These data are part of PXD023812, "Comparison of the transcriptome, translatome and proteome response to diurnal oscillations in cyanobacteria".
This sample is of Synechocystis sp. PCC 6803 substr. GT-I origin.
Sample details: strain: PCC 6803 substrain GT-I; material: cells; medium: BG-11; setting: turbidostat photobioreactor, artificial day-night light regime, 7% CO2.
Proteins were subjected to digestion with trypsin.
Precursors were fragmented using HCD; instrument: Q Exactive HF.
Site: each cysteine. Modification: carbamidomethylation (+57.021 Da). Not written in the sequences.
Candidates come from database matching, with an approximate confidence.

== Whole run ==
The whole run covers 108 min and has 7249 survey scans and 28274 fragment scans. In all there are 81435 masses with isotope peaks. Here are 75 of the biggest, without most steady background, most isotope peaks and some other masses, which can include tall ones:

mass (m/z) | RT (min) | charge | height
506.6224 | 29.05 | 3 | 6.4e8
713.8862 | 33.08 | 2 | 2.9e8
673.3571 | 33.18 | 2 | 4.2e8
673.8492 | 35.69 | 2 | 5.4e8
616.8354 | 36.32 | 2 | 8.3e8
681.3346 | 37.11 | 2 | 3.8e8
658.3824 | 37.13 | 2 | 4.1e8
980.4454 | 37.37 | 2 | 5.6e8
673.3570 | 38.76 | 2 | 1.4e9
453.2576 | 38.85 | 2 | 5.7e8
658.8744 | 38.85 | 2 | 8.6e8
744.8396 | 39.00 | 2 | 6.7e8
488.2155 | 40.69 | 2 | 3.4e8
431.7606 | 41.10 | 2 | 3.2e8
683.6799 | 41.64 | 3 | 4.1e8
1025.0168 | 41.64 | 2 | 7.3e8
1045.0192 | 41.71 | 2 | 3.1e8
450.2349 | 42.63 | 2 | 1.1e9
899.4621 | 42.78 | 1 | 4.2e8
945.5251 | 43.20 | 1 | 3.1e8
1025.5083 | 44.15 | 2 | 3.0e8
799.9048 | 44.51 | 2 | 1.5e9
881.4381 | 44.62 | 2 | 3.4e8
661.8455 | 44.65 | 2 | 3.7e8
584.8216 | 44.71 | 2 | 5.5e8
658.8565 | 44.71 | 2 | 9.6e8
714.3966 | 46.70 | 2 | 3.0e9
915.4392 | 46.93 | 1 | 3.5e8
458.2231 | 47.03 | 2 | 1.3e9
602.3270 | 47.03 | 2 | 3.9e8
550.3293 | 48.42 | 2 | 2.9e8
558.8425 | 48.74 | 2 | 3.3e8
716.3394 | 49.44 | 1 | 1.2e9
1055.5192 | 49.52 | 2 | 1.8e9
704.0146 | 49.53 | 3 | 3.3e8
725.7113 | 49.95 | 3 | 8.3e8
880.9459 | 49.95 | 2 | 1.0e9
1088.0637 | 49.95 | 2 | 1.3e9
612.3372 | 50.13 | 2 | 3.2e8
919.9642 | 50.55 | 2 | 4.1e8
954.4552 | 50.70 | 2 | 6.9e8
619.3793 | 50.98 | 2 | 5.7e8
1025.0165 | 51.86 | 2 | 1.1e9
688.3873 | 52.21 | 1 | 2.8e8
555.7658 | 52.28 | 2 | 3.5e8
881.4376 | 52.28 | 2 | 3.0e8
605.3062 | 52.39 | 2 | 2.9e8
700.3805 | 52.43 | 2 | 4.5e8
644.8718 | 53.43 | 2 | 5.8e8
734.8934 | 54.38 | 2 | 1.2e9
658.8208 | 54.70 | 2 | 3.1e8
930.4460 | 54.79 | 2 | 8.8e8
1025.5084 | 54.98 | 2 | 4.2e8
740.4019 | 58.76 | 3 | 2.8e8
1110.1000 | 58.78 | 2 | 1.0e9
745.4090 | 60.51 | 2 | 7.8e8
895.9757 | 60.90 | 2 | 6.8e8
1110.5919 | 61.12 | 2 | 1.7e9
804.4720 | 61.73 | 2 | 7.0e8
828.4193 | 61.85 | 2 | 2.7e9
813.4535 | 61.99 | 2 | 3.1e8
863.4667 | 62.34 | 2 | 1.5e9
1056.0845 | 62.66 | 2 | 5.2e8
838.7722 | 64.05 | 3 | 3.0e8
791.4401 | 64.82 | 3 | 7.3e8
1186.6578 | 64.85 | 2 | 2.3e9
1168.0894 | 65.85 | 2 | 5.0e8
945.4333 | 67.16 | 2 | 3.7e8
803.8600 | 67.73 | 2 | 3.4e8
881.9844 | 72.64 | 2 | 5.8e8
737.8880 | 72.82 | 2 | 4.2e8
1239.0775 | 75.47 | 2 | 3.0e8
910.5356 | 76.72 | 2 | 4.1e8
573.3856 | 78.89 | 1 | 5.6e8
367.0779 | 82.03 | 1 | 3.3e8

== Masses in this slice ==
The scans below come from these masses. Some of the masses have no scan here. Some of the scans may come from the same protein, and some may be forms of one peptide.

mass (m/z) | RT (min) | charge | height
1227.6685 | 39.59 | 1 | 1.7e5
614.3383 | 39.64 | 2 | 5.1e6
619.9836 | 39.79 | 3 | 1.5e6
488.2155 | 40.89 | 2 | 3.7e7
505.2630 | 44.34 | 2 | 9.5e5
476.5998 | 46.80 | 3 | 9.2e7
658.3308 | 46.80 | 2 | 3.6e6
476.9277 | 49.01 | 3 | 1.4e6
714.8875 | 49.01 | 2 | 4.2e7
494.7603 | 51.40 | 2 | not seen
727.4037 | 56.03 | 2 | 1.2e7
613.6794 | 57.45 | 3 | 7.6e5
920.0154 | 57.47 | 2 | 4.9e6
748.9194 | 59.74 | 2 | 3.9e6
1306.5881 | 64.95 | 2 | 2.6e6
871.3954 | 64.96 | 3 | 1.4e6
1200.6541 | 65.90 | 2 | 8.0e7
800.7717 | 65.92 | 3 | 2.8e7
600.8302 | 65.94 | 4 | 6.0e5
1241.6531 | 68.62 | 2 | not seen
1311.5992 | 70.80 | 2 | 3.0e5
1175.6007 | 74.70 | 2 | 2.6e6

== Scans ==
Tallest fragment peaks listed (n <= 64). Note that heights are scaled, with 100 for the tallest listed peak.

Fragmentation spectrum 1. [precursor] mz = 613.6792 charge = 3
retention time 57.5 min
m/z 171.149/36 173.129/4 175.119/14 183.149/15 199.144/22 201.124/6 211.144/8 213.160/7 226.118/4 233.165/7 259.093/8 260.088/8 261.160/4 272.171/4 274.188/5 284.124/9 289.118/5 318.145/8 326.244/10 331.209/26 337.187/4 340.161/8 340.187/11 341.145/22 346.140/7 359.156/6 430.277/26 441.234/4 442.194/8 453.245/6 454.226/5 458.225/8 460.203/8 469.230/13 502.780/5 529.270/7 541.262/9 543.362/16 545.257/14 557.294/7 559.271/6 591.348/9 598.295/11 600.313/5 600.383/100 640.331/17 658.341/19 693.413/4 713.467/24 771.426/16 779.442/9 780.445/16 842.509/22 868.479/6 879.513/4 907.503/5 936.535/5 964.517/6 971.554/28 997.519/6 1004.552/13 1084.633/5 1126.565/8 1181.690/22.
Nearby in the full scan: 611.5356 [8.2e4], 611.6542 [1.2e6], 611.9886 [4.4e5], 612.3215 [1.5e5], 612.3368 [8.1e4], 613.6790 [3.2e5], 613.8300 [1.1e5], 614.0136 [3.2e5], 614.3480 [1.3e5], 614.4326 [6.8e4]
Candidates, best first: {"VVSGDVTPIEEIGLVGVR": 0.99}
Peak identities: {"600.383": "y6", "171.149": "a2", "971.554": "y9", "331.209": "y3", "430.277": "y4", "713.467": "y7", "842.509": "y8", "1181.690": "y11", "199.144": "b2", "658.341": "b7", "640.331": "b7-H2O", "543.362": "y5", "183.149": "internal PI-CO", "175.119": "y1", "469.230": "internal PIEE", "340.187": "internal PIE", "591.348": "y11++", "1126.565": "b11", "211.144": "internal PI", "260.088": "internal SGD", "458.225": "b5", "259.093": "internal EE", "557.294": "b6", "213.160": "internal LV", "201.124": "internal VT", "868.479": "b9", "997.519": "b10", "359.156": "internal VSGD", "274.188": "y2", "1084.633": "y10", "441.234": "internal TPIE", "173.129": "internal VT-CO"}

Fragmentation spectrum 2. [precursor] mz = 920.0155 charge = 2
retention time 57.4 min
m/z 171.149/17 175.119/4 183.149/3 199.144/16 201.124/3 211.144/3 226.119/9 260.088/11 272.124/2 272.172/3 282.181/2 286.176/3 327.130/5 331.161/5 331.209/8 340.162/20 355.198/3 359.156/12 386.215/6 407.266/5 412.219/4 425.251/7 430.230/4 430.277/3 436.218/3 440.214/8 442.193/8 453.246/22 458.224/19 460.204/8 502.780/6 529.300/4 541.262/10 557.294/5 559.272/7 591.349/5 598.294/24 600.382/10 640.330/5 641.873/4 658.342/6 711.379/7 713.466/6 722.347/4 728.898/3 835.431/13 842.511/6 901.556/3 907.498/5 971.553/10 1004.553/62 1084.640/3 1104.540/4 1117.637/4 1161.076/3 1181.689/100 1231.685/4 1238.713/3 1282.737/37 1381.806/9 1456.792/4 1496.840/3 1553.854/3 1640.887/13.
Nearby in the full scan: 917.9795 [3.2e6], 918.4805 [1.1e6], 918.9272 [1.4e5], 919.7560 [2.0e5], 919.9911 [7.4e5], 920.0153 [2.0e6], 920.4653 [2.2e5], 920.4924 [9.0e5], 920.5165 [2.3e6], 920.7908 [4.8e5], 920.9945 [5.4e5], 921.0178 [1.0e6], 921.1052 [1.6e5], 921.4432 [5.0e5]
Same neutral mass as scan 1, in a different charge state and at about the same time. Shared peaks include that scan's y4, y6, y7, y8, y9, y10, y11 and y11++.
Candidates, best first: {"VVSGDVTPIEEIGLVGVR": 0.99}
Peak identities: {"1181.689": "y11", "1282.737": "y12", "458.224": "b5", "171.149": "a2", "199.144": "b2", "1640.887": "y16", "359.156": "internal VSGD", "260.088": "internal SGD", "600.382": "y6", "971.553": "y9", "1381.806": "y13", "440.214": "b5-H2O", "331.209": "y3", "842.511": "y8", "713.466": "y7", "658.342": "b7", "591.349": "y11++", "557.294": "b6", "640.330": "b7-H2O", "175.119": "y1", "430.230": "a5", "529.300": "a6", "641.873": "y12++", "1553.854": "y15", "1084.640": "y10", "1496.840": "y14", "430.277": "y4", "286.176": "b3", "201.124": "internal VT", "183.149": "internal PI-CO", "211.144": "internal PI", "272.124": "internal GDV"}

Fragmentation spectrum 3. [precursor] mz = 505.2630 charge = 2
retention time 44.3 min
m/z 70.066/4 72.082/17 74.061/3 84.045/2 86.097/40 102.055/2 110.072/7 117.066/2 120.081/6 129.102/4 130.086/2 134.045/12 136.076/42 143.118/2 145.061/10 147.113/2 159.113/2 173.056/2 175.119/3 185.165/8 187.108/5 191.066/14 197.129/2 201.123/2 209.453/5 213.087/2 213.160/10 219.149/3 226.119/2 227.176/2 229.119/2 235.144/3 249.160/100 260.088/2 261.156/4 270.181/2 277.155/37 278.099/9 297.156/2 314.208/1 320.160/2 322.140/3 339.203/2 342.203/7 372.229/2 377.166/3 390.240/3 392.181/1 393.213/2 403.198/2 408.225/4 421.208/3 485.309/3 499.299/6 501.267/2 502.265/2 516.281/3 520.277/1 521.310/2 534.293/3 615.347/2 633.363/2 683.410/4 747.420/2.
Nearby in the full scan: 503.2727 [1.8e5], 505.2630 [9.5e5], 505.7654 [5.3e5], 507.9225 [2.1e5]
Candidates, best first: {"LVTYGVVSGD": 0.99}
Peak identities: {"136.076": "immonium Y", "86.097": "immonium L/I", "72.082": "immonium V", "191.066": "y2", "134.045": "y1", "213.160": "b2", "278.099": "y3", "185.165": "a2", "377.166": "y4", "516.281": "b5-H2O", "322.140": "internal TYG", "74.061": "immonium T", "421.208": "internal VTYG", "534.293": "b5", "615.347": "b6-H2O", "633.363": "b6", "173.056": "y2-H2O", "320.160": "internal YGV", "260.088": "y3-H2O", "314.208": "b3"}

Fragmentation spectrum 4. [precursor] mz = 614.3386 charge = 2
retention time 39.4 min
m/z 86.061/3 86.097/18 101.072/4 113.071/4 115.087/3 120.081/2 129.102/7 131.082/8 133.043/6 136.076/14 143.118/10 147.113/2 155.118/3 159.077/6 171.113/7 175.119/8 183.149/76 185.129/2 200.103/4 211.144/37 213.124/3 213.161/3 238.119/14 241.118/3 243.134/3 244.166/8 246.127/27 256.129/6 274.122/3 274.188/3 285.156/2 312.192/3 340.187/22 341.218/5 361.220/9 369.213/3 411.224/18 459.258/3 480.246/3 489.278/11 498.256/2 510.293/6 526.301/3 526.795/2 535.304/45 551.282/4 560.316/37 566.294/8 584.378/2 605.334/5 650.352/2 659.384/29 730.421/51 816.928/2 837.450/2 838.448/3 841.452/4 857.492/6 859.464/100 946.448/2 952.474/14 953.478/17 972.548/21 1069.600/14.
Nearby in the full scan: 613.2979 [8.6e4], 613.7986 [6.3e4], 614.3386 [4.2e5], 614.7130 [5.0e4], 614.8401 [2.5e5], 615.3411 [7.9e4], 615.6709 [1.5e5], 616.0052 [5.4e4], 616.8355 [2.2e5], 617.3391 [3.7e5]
Candidates, best first: {"GTPIEAVAQSVR": 0.99}
Peak identities: {"859.464": "y8", "183.149": "internal PI-CO", "730.421": "y7", "535.304": "y10++", "560.316": "y5", "211.144": "internal PI", "659.384": "y6", "340.187": "internal PIE", "972.548": "y9", "86.097": "immonium L/I", "411.224": "internal PIEA", "1069.600": "y10", "238.119": "b3-H2O", "489.278": "y4", "143.118": "internal AV-CO", "361.220": "y3", "175.119": "y1", "131.082": "a2", "171.113": "internal AV", "510.293": "internal PIEAV", "256.129": "b3", "159.077": "b2", "341.218": "a4", "605.334": "prec-H2O++", "841.452": "y8-H2O", "200.103": "internal AQ", "551.282": "b6-H2O", "101.072": "immonium Q", "274.188": "y2", "480.246": "b5-H2O", "369.213": "b4", "312.192": "internal TPI", "243.134": "internal IE", "526.301": "y10-H2O++", "526.795": "y10-NH3++", "650.352": "b7-H2O", "498.256": "b5"}

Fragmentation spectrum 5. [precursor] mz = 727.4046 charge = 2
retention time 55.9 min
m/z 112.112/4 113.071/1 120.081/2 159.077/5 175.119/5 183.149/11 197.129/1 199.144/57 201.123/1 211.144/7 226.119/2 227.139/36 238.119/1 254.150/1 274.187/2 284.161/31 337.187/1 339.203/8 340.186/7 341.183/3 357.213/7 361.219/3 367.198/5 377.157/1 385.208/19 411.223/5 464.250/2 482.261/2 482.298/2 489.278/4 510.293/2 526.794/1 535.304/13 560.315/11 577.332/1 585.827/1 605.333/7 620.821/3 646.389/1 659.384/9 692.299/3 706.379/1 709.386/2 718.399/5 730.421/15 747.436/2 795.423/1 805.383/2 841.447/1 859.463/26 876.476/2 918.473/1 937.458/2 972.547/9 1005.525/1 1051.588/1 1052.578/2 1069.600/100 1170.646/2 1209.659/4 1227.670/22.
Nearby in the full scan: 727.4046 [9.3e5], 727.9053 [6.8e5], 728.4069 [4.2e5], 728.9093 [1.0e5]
Against scan 4, the neutral mass is about 226.13 Da heavier. Recurring here: scan 4's y4, y5, y6, y7, y8, y9, y10 and y10++. Shifted by that mass: scan 4's b2 to 385.208 (b4 here), b3 to 482.261 (b5 here).
Candidates, best first: {"[Delta:H(2)C(2)]-SLGTPIEAVAQSVR": 0.70}
Peak identities: {"1069.600": "y10", "199.144": "a2", "227.139": "b2", "284.161": "b3", "859.463": "y8", "1227.670": "y12", "385.208": "b4", "730.421": "y7", "535.304": "y10++", "560.315": "y5", "183.149": "internal PI-CO", "972.547": "y9", "659.384": "y6", "211.144": "internal PI", "357.213": "a4", "340.186": "internal PIE", "605.333": "y12-H2O++", "411.223": "internal PIEA", "367.198": "b4-H2O", "175.119": "y1", "159.077": "internal GT", "718.399": "prec-H2O++", "1209.659": "y12-H2O", "489.278": "y4", "361.219": "y3", "876.476": "b9-H2O", "464.250": "b5-H2O", "1170.646": "y11", "510.293": "internal PIEAV", "274.187": "y2", "482.261": "b5", "1052.578": "y10-NH3", "585.827": "y11++", "1051.588": "y10-H2O", "577.332": "b6-H2O", "841.447": "y8-H2O", "526.794": "y10-NH3++", "795.423": "b8", "706.379": "b7-H2O"}

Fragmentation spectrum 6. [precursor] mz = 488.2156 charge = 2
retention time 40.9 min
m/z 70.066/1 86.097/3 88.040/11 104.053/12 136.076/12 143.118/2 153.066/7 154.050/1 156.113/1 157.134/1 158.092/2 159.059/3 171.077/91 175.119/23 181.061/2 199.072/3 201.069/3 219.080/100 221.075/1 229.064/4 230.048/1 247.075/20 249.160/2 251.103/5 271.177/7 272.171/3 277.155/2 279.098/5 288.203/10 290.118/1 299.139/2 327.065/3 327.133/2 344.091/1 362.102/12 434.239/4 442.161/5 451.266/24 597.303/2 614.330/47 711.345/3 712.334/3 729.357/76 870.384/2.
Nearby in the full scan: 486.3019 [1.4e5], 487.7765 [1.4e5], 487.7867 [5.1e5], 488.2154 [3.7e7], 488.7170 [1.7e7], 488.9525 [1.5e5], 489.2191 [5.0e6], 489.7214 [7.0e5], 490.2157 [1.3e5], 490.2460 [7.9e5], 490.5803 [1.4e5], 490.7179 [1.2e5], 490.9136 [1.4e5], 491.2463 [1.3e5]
Candidates, best first: {"DMDYYLR": 0.99}
Peak identities: {"219.080": "a2", "729.357": "y5", "614.330": "y4", "451.266": "y3", "175.119": "y1", "247.075": "b2", "362.102": "b3", "104.053": "immonium M", "136.076": "immonium Y", "88.040": "a1", "288.203": "y2", "271.177": "y2-NH3", "279.098": "internal DY", "251.103": "internal DY-CO", "442.161": "internal DYY", "229.064": "b2-H2O", "434.239": "y3-NH3", "711.345": "y5-H2O", "86.097": "immonium L/I", "712.334": "y5-NH3", "249.160": "internal YL-CO", "158.092": "y1-NH3", "327.133": "internal YY", "277.155": "internal YL", "597.303": "y4-NH3", "299.139": "internal YY-CO", "344.091": "b3-H2O"}

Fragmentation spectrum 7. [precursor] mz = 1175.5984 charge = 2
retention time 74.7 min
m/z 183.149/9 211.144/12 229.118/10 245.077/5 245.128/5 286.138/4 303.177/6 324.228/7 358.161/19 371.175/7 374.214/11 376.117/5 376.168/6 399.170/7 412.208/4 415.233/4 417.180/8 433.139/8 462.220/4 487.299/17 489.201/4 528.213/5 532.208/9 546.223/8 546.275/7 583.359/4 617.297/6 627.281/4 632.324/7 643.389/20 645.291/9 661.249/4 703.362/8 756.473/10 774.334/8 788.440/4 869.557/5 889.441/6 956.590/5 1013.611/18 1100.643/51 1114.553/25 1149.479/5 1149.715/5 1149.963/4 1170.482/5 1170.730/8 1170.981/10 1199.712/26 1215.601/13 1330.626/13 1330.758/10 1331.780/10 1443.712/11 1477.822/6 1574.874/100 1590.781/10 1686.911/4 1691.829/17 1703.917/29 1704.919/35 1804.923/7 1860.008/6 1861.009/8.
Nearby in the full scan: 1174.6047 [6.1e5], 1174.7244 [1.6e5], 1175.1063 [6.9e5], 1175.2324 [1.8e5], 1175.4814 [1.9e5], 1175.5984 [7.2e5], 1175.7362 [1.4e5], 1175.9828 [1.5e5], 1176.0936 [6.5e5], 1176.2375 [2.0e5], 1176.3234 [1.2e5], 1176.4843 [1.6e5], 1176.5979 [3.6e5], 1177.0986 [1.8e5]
Candidates, best first: {"FGMPIITFIDTPGAWAGIDAEK": 0.99}
Peak identities: {"1114.553": "y11", "1691.829": "y16", "1215.601": "y12", "1330.626": "y13", "1443.712": "y14", "1590.781": "y15", "703.362": "y7", "632.324": "y6", "1804.923": "y17", "546.275": "b5", "889.441": "y8", "462.220": "y4"}

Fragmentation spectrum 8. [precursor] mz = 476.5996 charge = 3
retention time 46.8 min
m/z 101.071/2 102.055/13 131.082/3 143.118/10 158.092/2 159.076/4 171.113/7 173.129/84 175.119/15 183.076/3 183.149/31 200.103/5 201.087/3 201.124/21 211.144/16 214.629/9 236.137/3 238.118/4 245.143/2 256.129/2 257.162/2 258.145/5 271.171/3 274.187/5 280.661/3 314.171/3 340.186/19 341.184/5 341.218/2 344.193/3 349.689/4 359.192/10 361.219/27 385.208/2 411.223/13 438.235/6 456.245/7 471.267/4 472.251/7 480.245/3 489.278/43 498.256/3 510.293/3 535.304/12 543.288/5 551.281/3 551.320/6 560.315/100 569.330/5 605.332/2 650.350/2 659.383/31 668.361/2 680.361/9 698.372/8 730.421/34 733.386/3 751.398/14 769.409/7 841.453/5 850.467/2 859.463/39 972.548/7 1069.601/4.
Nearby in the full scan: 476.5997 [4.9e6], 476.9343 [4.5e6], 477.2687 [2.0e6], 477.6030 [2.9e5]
Against scan 4, the neutral mass is about 200.11 Da heavier. Recurring here: scan 4's y4, y5, y6, y7, y8, y9, y10 and y10++. Shifted by that mass: that scan's b2 to 359.192 (b4 here), b3 to 456.245 (b5 here), b4 to 569.330 (b6 here), b5 to 698.372 (b7 here).
Candidates, best first: {"SLGTPIEAVAQSVR": 0.99}
Peak identities: {"560.315": "y5", "173.129": "a2", "489.278": "y4", "859.463": "y8", "730.421": "y7", "659.383": "y6", "183.149": "internal PI-CO", "361.219": "y3", "201.124": "b2", "340.186": "internal PIE", "211.144": "internal PI", "175.119": "y1", "751.398": "b8-H2O", "411.223": "internal PIEA", "102.055": "immonium E", "535.304": "y10++", "143.118": "internal LG-CO", "359.192": "b4", "680.361": "b7-H2O", "698.372": "b7", "171.113": "internal LG", "472.251": "y4-NH3", "456.245": "b5", "972.548": "y9", "769.409": "b8", "438.235": "b5-H2O", "551.320": "b6-H2O", "200.103": "internal AQ", "258.145": "b3", "543.288": "y5-NH3", "841.453": "y8-H2O", "341.184": "b4-H2O", "274.187": "y2", "569.330": "b6", "471.267": "y4-H2O", "159.076": "internal GT", "238.118": "internal GTP-H2O", "1069.601": "y10", "510.293": "internal PIEAV", "280.661": "y5++", "344.193": "y3-NH3", "236.137": "y4-H2O++", "183.076": "internal EA-H2O", "314.171": "internal IEA", "131.082": "internal GT-CO", "201.087": "internal EA", "245.143": "y4++", "158.092": "y1-NH3", "256.129": "internal GTP", "101.071": "immonium Q", "605.332": "y12-H2O++", "257.162": "y2-NH3", "850.467": "b9-H2O"}

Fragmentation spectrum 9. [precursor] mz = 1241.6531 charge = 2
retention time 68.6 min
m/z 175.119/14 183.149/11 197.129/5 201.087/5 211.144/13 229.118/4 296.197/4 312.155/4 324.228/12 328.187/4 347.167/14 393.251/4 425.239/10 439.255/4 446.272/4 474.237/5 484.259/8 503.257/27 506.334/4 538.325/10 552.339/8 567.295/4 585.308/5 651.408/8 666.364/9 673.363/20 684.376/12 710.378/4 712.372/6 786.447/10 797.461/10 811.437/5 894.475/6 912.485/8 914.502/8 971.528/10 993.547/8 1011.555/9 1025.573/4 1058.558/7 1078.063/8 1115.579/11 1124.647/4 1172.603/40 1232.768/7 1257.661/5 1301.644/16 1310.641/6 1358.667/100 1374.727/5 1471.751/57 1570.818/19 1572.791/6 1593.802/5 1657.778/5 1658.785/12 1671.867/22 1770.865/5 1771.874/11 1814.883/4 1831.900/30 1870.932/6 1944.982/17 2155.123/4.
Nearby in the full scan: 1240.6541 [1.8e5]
Candidates, best first: {"LDVPILCTVIGEGGSGGALGIGVGDR": 0.99}
Peak identities: {"1358.667": "y16", "1471.751": "y17", "1172.603": "y14", "1831.900": "y20", "503.257": "y5", "1671.867": "y19", "673.363": "y7", "1570.818": "y18", "1944.982": "y21", "1301.644": "y15", "347.167": "y3", "175.119": "y1", "211.144": "internal PI", "684.376": "internal PILCTV", "324.228": "internal PIL", "1115.579": "y13", "183.149": "internal PI-CO", "538.325": "b5", "971.528": "y11", "425.239": "b4", "786.447": "y8", "1011.555": "b9", "1078.063": "y23++", "484.259": "internal PILC", "651.408": "b6", "912.485": "b8", "914.502": "y10", "993.547": "b9-H2O", "1058.558": "y12", "894.475": "b8-H2O", "197.129": "internal VP", "585.308": "internal PILCT", "811.437": "b7", "474.237": "internal LCTV", "2155.123": "y23", "328.187": "b3", "229.118": "b2", "1124.647": "b10", "312.155": "internal DVP", "1814.883": "y20-NH3"}

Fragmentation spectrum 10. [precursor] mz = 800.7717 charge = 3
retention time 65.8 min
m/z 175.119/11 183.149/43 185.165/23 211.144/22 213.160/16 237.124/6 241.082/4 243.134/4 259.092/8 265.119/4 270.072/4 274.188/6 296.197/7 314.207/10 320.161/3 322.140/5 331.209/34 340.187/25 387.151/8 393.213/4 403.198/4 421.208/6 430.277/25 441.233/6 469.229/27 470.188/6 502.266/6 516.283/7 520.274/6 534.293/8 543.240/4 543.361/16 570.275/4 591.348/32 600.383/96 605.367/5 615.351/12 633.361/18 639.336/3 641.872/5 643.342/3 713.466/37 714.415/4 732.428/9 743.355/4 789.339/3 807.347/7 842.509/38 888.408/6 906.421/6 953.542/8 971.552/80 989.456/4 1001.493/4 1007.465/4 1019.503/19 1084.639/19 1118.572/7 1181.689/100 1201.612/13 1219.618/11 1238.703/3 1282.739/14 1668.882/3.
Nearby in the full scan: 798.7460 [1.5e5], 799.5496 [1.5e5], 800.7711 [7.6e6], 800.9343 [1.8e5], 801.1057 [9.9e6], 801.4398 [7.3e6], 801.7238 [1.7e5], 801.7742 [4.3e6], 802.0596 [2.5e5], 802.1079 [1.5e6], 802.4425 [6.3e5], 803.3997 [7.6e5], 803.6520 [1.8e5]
Relative to scan 2, this peptide measures about 561.28 Da heavier. Shared peaks include scan 2's y7, y8, y9, y10, y11, y11++, y12 and y12++. Moved by the same mass: scan 2's b5 to 1019.503 (b10 here), b6 to 1118.572 (b11 here), b7 to 1219.618 (b12 here).
Candidates, best first: {"LVTYGVVS[Formyl]GDVTPIEEIGLVGVR": 0.85}
Peak identities: {"1181.689": "y11", "600.383": "y6", "971.552": "y9", "183.149": "internal PI-CO", "842.509": "y8", "713.466": "y7", "331.209": "y3", "591.348": "y11++", "469.229": "internal PIEE", "430.277": "y4", "340.187": "internal PIE", "185.165": "a2", "211.144": "internal PI", "1019.503": "b10", "1084.639": "y10", "633.361": "b6", "213.160": "b2", "543.361": "y5", "1282.739": "y12", "1201.612": "b12-H2O", "615.351": "b6-H2O", "175.119": "y1", "1219.618": "b12", "314.207": "b3", "732.428": "b7", "953.542": "y9-H2O", "387.151": "internal VS[Formyl]GD", "534.293": "b5", "259.092": "internal EE", "516.283": "b5-H2O", "296.197": "b3-H2O", "1118.572": "b11", "237.124": "internal TY-CO", "274.188": "y2", "421.208": "internal VTYG", "441.233": "internal TPIE", "605.367": "a6", "322.140": "internal TYG", "641.872": "y12++", "714.415": "b7-H2O", "265.119": "internal TY", "241.082": "internal EE-H2O", "1001.493": "b10-H2O", "243.134": "internal IE", "639.336": "internal PIEEIG", "320.161": "internal YGV", "1668.882": "y16"}

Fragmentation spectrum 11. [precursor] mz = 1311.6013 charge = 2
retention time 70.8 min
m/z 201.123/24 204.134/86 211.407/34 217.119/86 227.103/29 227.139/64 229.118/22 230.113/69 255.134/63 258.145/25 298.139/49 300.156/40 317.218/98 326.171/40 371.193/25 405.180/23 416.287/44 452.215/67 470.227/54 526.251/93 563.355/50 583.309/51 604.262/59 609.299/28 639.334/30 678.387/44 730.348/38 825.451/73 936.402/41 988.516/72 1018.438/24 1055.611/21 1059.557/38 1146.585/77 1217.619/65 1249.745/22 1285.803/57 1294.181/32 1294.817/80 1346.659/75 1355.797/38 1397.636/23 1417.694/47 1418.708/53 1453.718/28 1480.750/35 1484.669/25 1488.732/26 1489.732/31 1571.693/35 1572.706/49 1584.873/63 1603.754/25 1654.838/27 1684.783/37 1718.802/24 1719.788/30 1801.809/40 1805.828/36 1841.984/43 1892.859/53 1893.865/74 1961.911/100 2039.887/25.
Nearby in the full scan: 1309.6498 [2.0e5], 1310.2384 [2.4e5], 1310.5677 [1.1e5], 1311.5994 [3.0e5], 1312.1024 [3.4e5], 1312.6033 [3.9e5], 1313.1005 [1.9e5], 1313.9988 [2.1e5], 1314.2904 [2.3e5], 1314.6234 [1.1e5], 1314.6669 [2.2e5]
Candidates, best first: {"[Delta:H(2)C(2)]-EVASGLM[Oxidation]SSDDAAEASAYFDFVIGK": 0.90}
Peak identities: {"317.218": "y3", "204.134": "y2", "1146.585": "y10", "1346.659": "y12", "1893.865": "y18 13C", "825.451": "y7", "988.516": "y8", "230.113": "internal ASA", "452.215": "b5-H2O", "1217.619": "y11", "227.139": "a2", "255.134": "b2", "470.227": "b5", "1418.708": "y13 13C", "1892.859": "y18", "583.309": "b6", "563.355": "y5", "1417.694": "y13", "416.287": "y4", "678.387": "y6", "326.171": "b3", "1059.557": "y9", "730.348": "b7", "1805.828": "y17", "1489.732": "y14 13C", "1488.732": "y14", "2039.887": "y19", "258.145": "internal VAS", "1603.754": "y15", "1718.802": "y16", "405.180": "internal SGLM[Oxidation]"}

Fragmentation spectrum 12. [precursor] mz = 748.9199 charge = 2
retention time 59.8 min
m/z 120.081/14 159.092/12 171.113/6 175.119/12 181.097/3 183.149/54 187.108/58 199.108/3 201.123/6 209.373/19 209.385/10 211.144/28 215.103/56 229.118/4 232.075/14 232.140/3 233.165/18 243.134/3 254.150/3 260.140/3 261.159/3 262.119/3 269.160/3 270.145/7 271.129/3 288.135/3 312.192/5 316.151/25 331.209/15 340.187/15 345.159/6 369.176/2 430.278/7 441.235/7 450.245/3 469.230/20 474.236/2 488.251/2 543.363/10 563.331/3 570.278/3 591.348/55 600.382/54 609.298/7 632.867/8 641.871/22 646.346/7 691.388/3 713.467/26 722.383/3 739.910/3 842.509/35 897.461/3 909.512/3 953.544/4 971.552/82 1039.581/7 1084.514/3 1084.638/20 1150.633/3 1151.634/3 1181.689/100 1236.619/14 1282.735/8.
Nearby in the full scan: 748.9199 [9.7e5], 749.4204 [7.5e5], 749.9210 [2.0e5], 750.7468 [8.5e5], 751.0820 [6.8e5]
Compared with scan 1, this peptide measures about 342.19 Da lighter. Recurring here: that scan's y5, y6, y7, y8, y9, y10, y11 and y11++. Shifted by that mass: scan 1's b6 to 215.103 (b2 here), b7 to 316.151 (b3 here).
Candidates, best first: {"DVTPIEEIGLVGVR": 0.99}
Peak identities: {"1181.689": "y11", "971.552": "y9", "187.108": "a2", "215.103": "b2", "591.348": "y11++", "183.149": "internal PI-CO", "600.382": "y6", "842.509": "y8", "211.144": "internal PI", "713.467": "y7", "316.151": "b3", "641.871": "y12++", "1084.638": "y10", "469.230": "internal PIEE", "340.187": "internal PIE", "331.209": "y3", "175.119": "y1", "543.363": "y5", "632.867": "y12-H2O++", "1282.735": "y12", "441.235": "internal TPIE", "430.278": "y4", "201.123": "internal VT", "171.113": "internal IG", "312.192": "internal TPI", "953.544": "y9-H2O", "199.108": "internal TP", "739.910": "prec-H2O++", "897.461": "b8", "181.097": "internal TP-H2O", "243.134": "internal IE"}

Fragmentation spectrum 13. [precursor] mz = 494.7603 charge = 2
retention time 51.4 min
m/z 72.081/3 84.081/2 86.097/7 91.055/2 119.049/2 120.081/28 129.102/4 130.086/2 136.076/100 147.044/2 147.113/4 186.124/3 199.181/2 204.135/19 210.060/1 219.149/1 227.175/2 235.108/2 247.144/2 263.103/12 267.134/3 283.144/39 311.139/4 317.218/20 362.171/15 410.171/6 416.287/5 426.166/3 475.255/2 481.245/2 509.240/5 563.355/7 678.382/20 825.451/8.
Compared with scan 11, this peptide measures about 1633.68 Da lighter. Shared peaks include that scan's y2, y3, y4, y5, y6 and y7.
Candidates, best first: {"YFDFVIGK": 0.99}
Peak identities: {"136.076": "immonium Y", "283.144": "a2", "120.081": "immonium F", "317.218": "y3", "678.382": "y6", "204.135": "y2", "362.171": "internal DFV", "263.103": "internal FD", "825.451": "y7", "86.097": "immonium L/I", "563.355": "y5", "410.171": "internal FDF", "416.287": "y4", "509.240": "internal FDFV", "147.113": "y1", "311.139": "b2", "129.102": "y1-H2O", "426.166": "b3", "186.124": "y2-H2O", "72.081": "immonium V", "235.108": "internal FD-CO", "84.081": "immonium K-NH3", "247.144": "internal FV", "475.255": "internal DFVI", "130.086": "y1-NH3", "219.149": "internal FV-CO"}

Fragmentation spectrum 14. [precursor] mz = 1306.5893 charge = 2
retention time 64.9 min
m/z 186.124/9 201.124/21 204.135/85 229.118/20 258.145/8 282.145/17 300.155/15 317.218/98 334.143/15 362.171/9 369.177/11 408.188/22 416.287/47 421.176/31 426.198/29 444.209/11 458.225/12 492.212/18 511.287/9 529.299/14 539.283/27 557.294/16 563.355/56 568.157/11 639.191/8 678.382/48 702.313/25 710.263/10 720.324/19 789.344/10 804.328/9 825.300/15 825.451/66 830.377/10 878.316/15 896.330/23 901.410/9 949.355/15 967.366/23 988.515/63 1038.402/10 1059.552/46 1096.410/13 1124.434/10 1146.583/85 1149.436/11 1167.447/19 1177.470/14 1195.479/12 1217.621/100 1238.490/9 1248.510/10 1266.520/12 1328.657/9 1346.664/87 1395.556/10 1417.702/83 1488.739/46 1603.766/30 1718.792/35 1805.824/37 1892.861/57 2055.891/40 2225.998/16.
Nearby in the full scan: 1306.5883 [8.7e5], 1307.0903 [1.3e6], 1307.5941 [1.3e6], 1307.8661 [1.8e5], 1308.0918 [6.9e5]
Relative to scan 13, this peptide measures about 1623.66 Da heavier. Recurring here: that scan's y2, y3, y4, y5, y6 and y7.
Candidates, best first: {"EVASGLM[Dioxidation]SSDDAAEASAYFDFVIGK": 0.90}
Peak identities: {"1217.621": "y11", "317.218": "y3", "1346.664": "y12", "1146.583": "y10", "204.135": "y2", "1417.702": "y13", "825.451": "y7", "988.515": "y8", "1892.861": "y18", "563.355": "y5", "678.382": "y6", "416.287": "y4", "1059.552": "y9", "1488.739": "y14", "2055.891": "y19", "1805.824": "y17", "1718.792": "y16", "421.176": "internal SGLM[Dioxidation]", "1603.766": "y15", "426.198": "b5-H2O", "539.283": "b6-H2O", "702.313": "b7-H2O", "201.124": "a2", "229.118": "b2", "720.324": "b7", "282.145": "b3-H2O", "557.294": "b6", "2225.998": "y21", "300.155": "b3", "334.143": "internal GLM[Dioxidation]", "1177.470": "b12-H2O", "529.299": "a6", "1195.479": "b12", "1266.520": "b13", "444.209": "b5", "369.177": "b4-H2O", "1395.556": "b14", "1248.510": "b13-H2O", "789.344": "b8-H2O", "1124.434": "b11", "1328.657": "y12-H2O", "362.171": "internal DFV", "186.124": "y2-H2O", "258.145": "internal VAS"}

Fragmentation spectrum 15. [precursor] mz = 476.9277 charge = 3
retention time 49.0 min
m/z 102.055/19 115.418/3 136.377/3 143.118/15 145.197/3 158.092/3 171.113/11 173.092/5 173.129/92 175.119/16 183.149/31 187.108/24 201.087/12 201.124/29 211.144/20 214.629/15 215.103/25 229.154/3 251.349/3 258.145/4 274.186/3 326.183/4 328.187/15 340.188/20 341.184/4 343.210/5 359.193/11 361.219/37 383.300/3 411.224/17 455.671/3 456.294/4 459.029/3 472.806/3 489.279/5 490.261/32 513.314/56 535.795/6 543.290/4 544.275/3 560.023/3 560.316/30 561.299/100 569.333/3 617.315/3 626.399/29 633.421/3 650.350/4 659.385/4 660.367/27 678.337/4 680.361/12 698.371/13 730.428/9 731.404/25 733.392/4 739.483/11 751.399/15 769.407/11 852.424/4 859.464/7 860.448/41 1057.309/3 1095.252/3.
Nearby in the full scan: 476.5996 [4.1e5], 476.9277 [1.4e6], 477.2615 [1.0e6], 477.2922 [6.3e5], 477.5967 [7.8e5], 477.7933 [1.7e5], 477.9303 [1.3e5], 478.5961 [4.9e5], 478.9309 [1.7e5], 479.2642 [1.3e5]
Against scan 8, the neutral mass is about 0.98 Da heavier. The peaks in common include that scan's b3, b4, b6, b7, b8, y1, y2 and y3. Moved by the same mass: that scan's y4 to 490.261, y5 to 561.299, y6 to 660.367, y7 to 731.404, y8 to 860.448.
Candidates, best first: {"SLGTPIEAVAQ[Deamidated]SVR": 0.98}
Peak identities: {"561.299": "y5", "173.129": "a2", "860.448": "y8", "361.219": "y3", "490.261": "y4", "183.149": "internal PI-CO", "201.124": "b2", "660.367": "y6", "731.404": "y7", "187.108": "internal SV", "211.144": "internal PI", "340.188": "internal PIE", "102.055": "immonium E", "411.224": "internal PIEA", "175.119": "y1", "751.399": "b8-H2O", "143.118": "internal LG-CO", "698.371": "b7", "201.087": "internal EA", "680.361": "b7-H2O", "359.193": "b4", "769.407": "b8", "171.113": "internal LG", "535.795": "y10++", "343.210": "y3-H2O", "173.092": "internal EA-CO", "258.145": "b3", "341.184": "b4-H2O", "543.290": "y5-H2O", "569.333": "b6", "274.186": "y2", "158.092": "y1-NH3", "544.275": "y5-NH3"}

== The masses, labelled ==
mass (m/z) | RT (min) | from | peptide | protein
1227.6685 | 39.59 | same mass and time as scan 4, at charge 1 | GTPIEAVAQSVR | apcA
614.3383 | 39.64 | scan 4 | GTPIEAVAQSVR | apcA
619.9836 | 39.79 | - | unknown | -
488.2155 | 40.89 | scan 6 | DMDYYLR | apcA (or a close relative)
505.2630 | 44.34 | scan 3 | LVTYGVVSGD | apcA
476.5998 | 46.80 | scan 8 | SLGTPIEAVAQSVR | apcA
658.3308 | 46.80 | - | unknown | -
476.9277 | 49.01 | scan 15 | SLGTPIEAVAQ[Deamidated]SVR | apcA
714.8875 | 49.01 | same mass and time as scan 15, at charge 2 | SLGTPIEAVAQ[Deamidated]SVR | apcA
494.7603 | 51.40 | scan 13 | YFDFVIGK | apcA
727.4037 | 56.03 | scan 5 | [Delta:H(2)C(2)]-SLGTPIEAVAQSVR (uncertain) | apcA, if the peptide is right
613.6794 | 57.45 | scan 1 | VVSGDVTPIEEIGLVGVR | apcA
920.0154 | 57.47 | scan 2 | VVSGDVTPIEEIGLVGVR | apcA
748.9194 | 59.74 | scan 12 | DVTPIEEIGLVGVR | apcA
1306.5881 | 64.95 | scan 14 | EVASGLM[Dioxidation]SSDDAAEASAYFDFVIGK | apcA
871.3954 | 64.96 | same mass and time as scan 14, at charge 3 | EVASGLM[Dioxidation]SSDDAAEASAYFDFVIGK | apcA
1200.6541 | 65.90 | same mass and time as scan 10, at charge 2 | LVTYGVVS[Formyl]GDVTPIEEIGLVGVR | apcA
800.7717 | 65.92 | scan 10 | LVTYGVVS[Formyl]GDVTPIEEIGLVGVR | apcA
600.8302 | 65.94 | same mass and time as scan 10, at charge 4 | LVTYGVVS[Formyl]GDVTPIEEIGLVGVR | apcA
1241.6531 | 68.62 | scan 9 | LDVPILCTVIGEGGSGGALGIGVGDR | accA
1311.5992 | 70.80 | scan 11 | [Delta:H(2)C(2)]-EVASGLM[Oxidation]SSDDAAEASAYFDFVIGK | apcA
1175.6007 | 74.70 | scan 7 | FGMPIITFIDTPGAWAGIDAEK | accA

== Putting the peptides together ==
- Scans 1, 2, 3, 4, 6, 8, 10, 11, 12, 13, 14 and 15: 9 peptides of Allophycocyanin alpha chain (apcA, Q01951). These scans cover residues 84-113, 118-131 and 135-159 of its 161 residues. 1 of the peptides could also come from a close relative. Scan 5 may belong here too.
- Scans 7 and 9: 2 peptides of Acetyl-coenzyme A carboxylase carboxyl transferase subunit alpha (accA, P74638). These scans cover residues 155-176 and 193-218 of its 326 residues.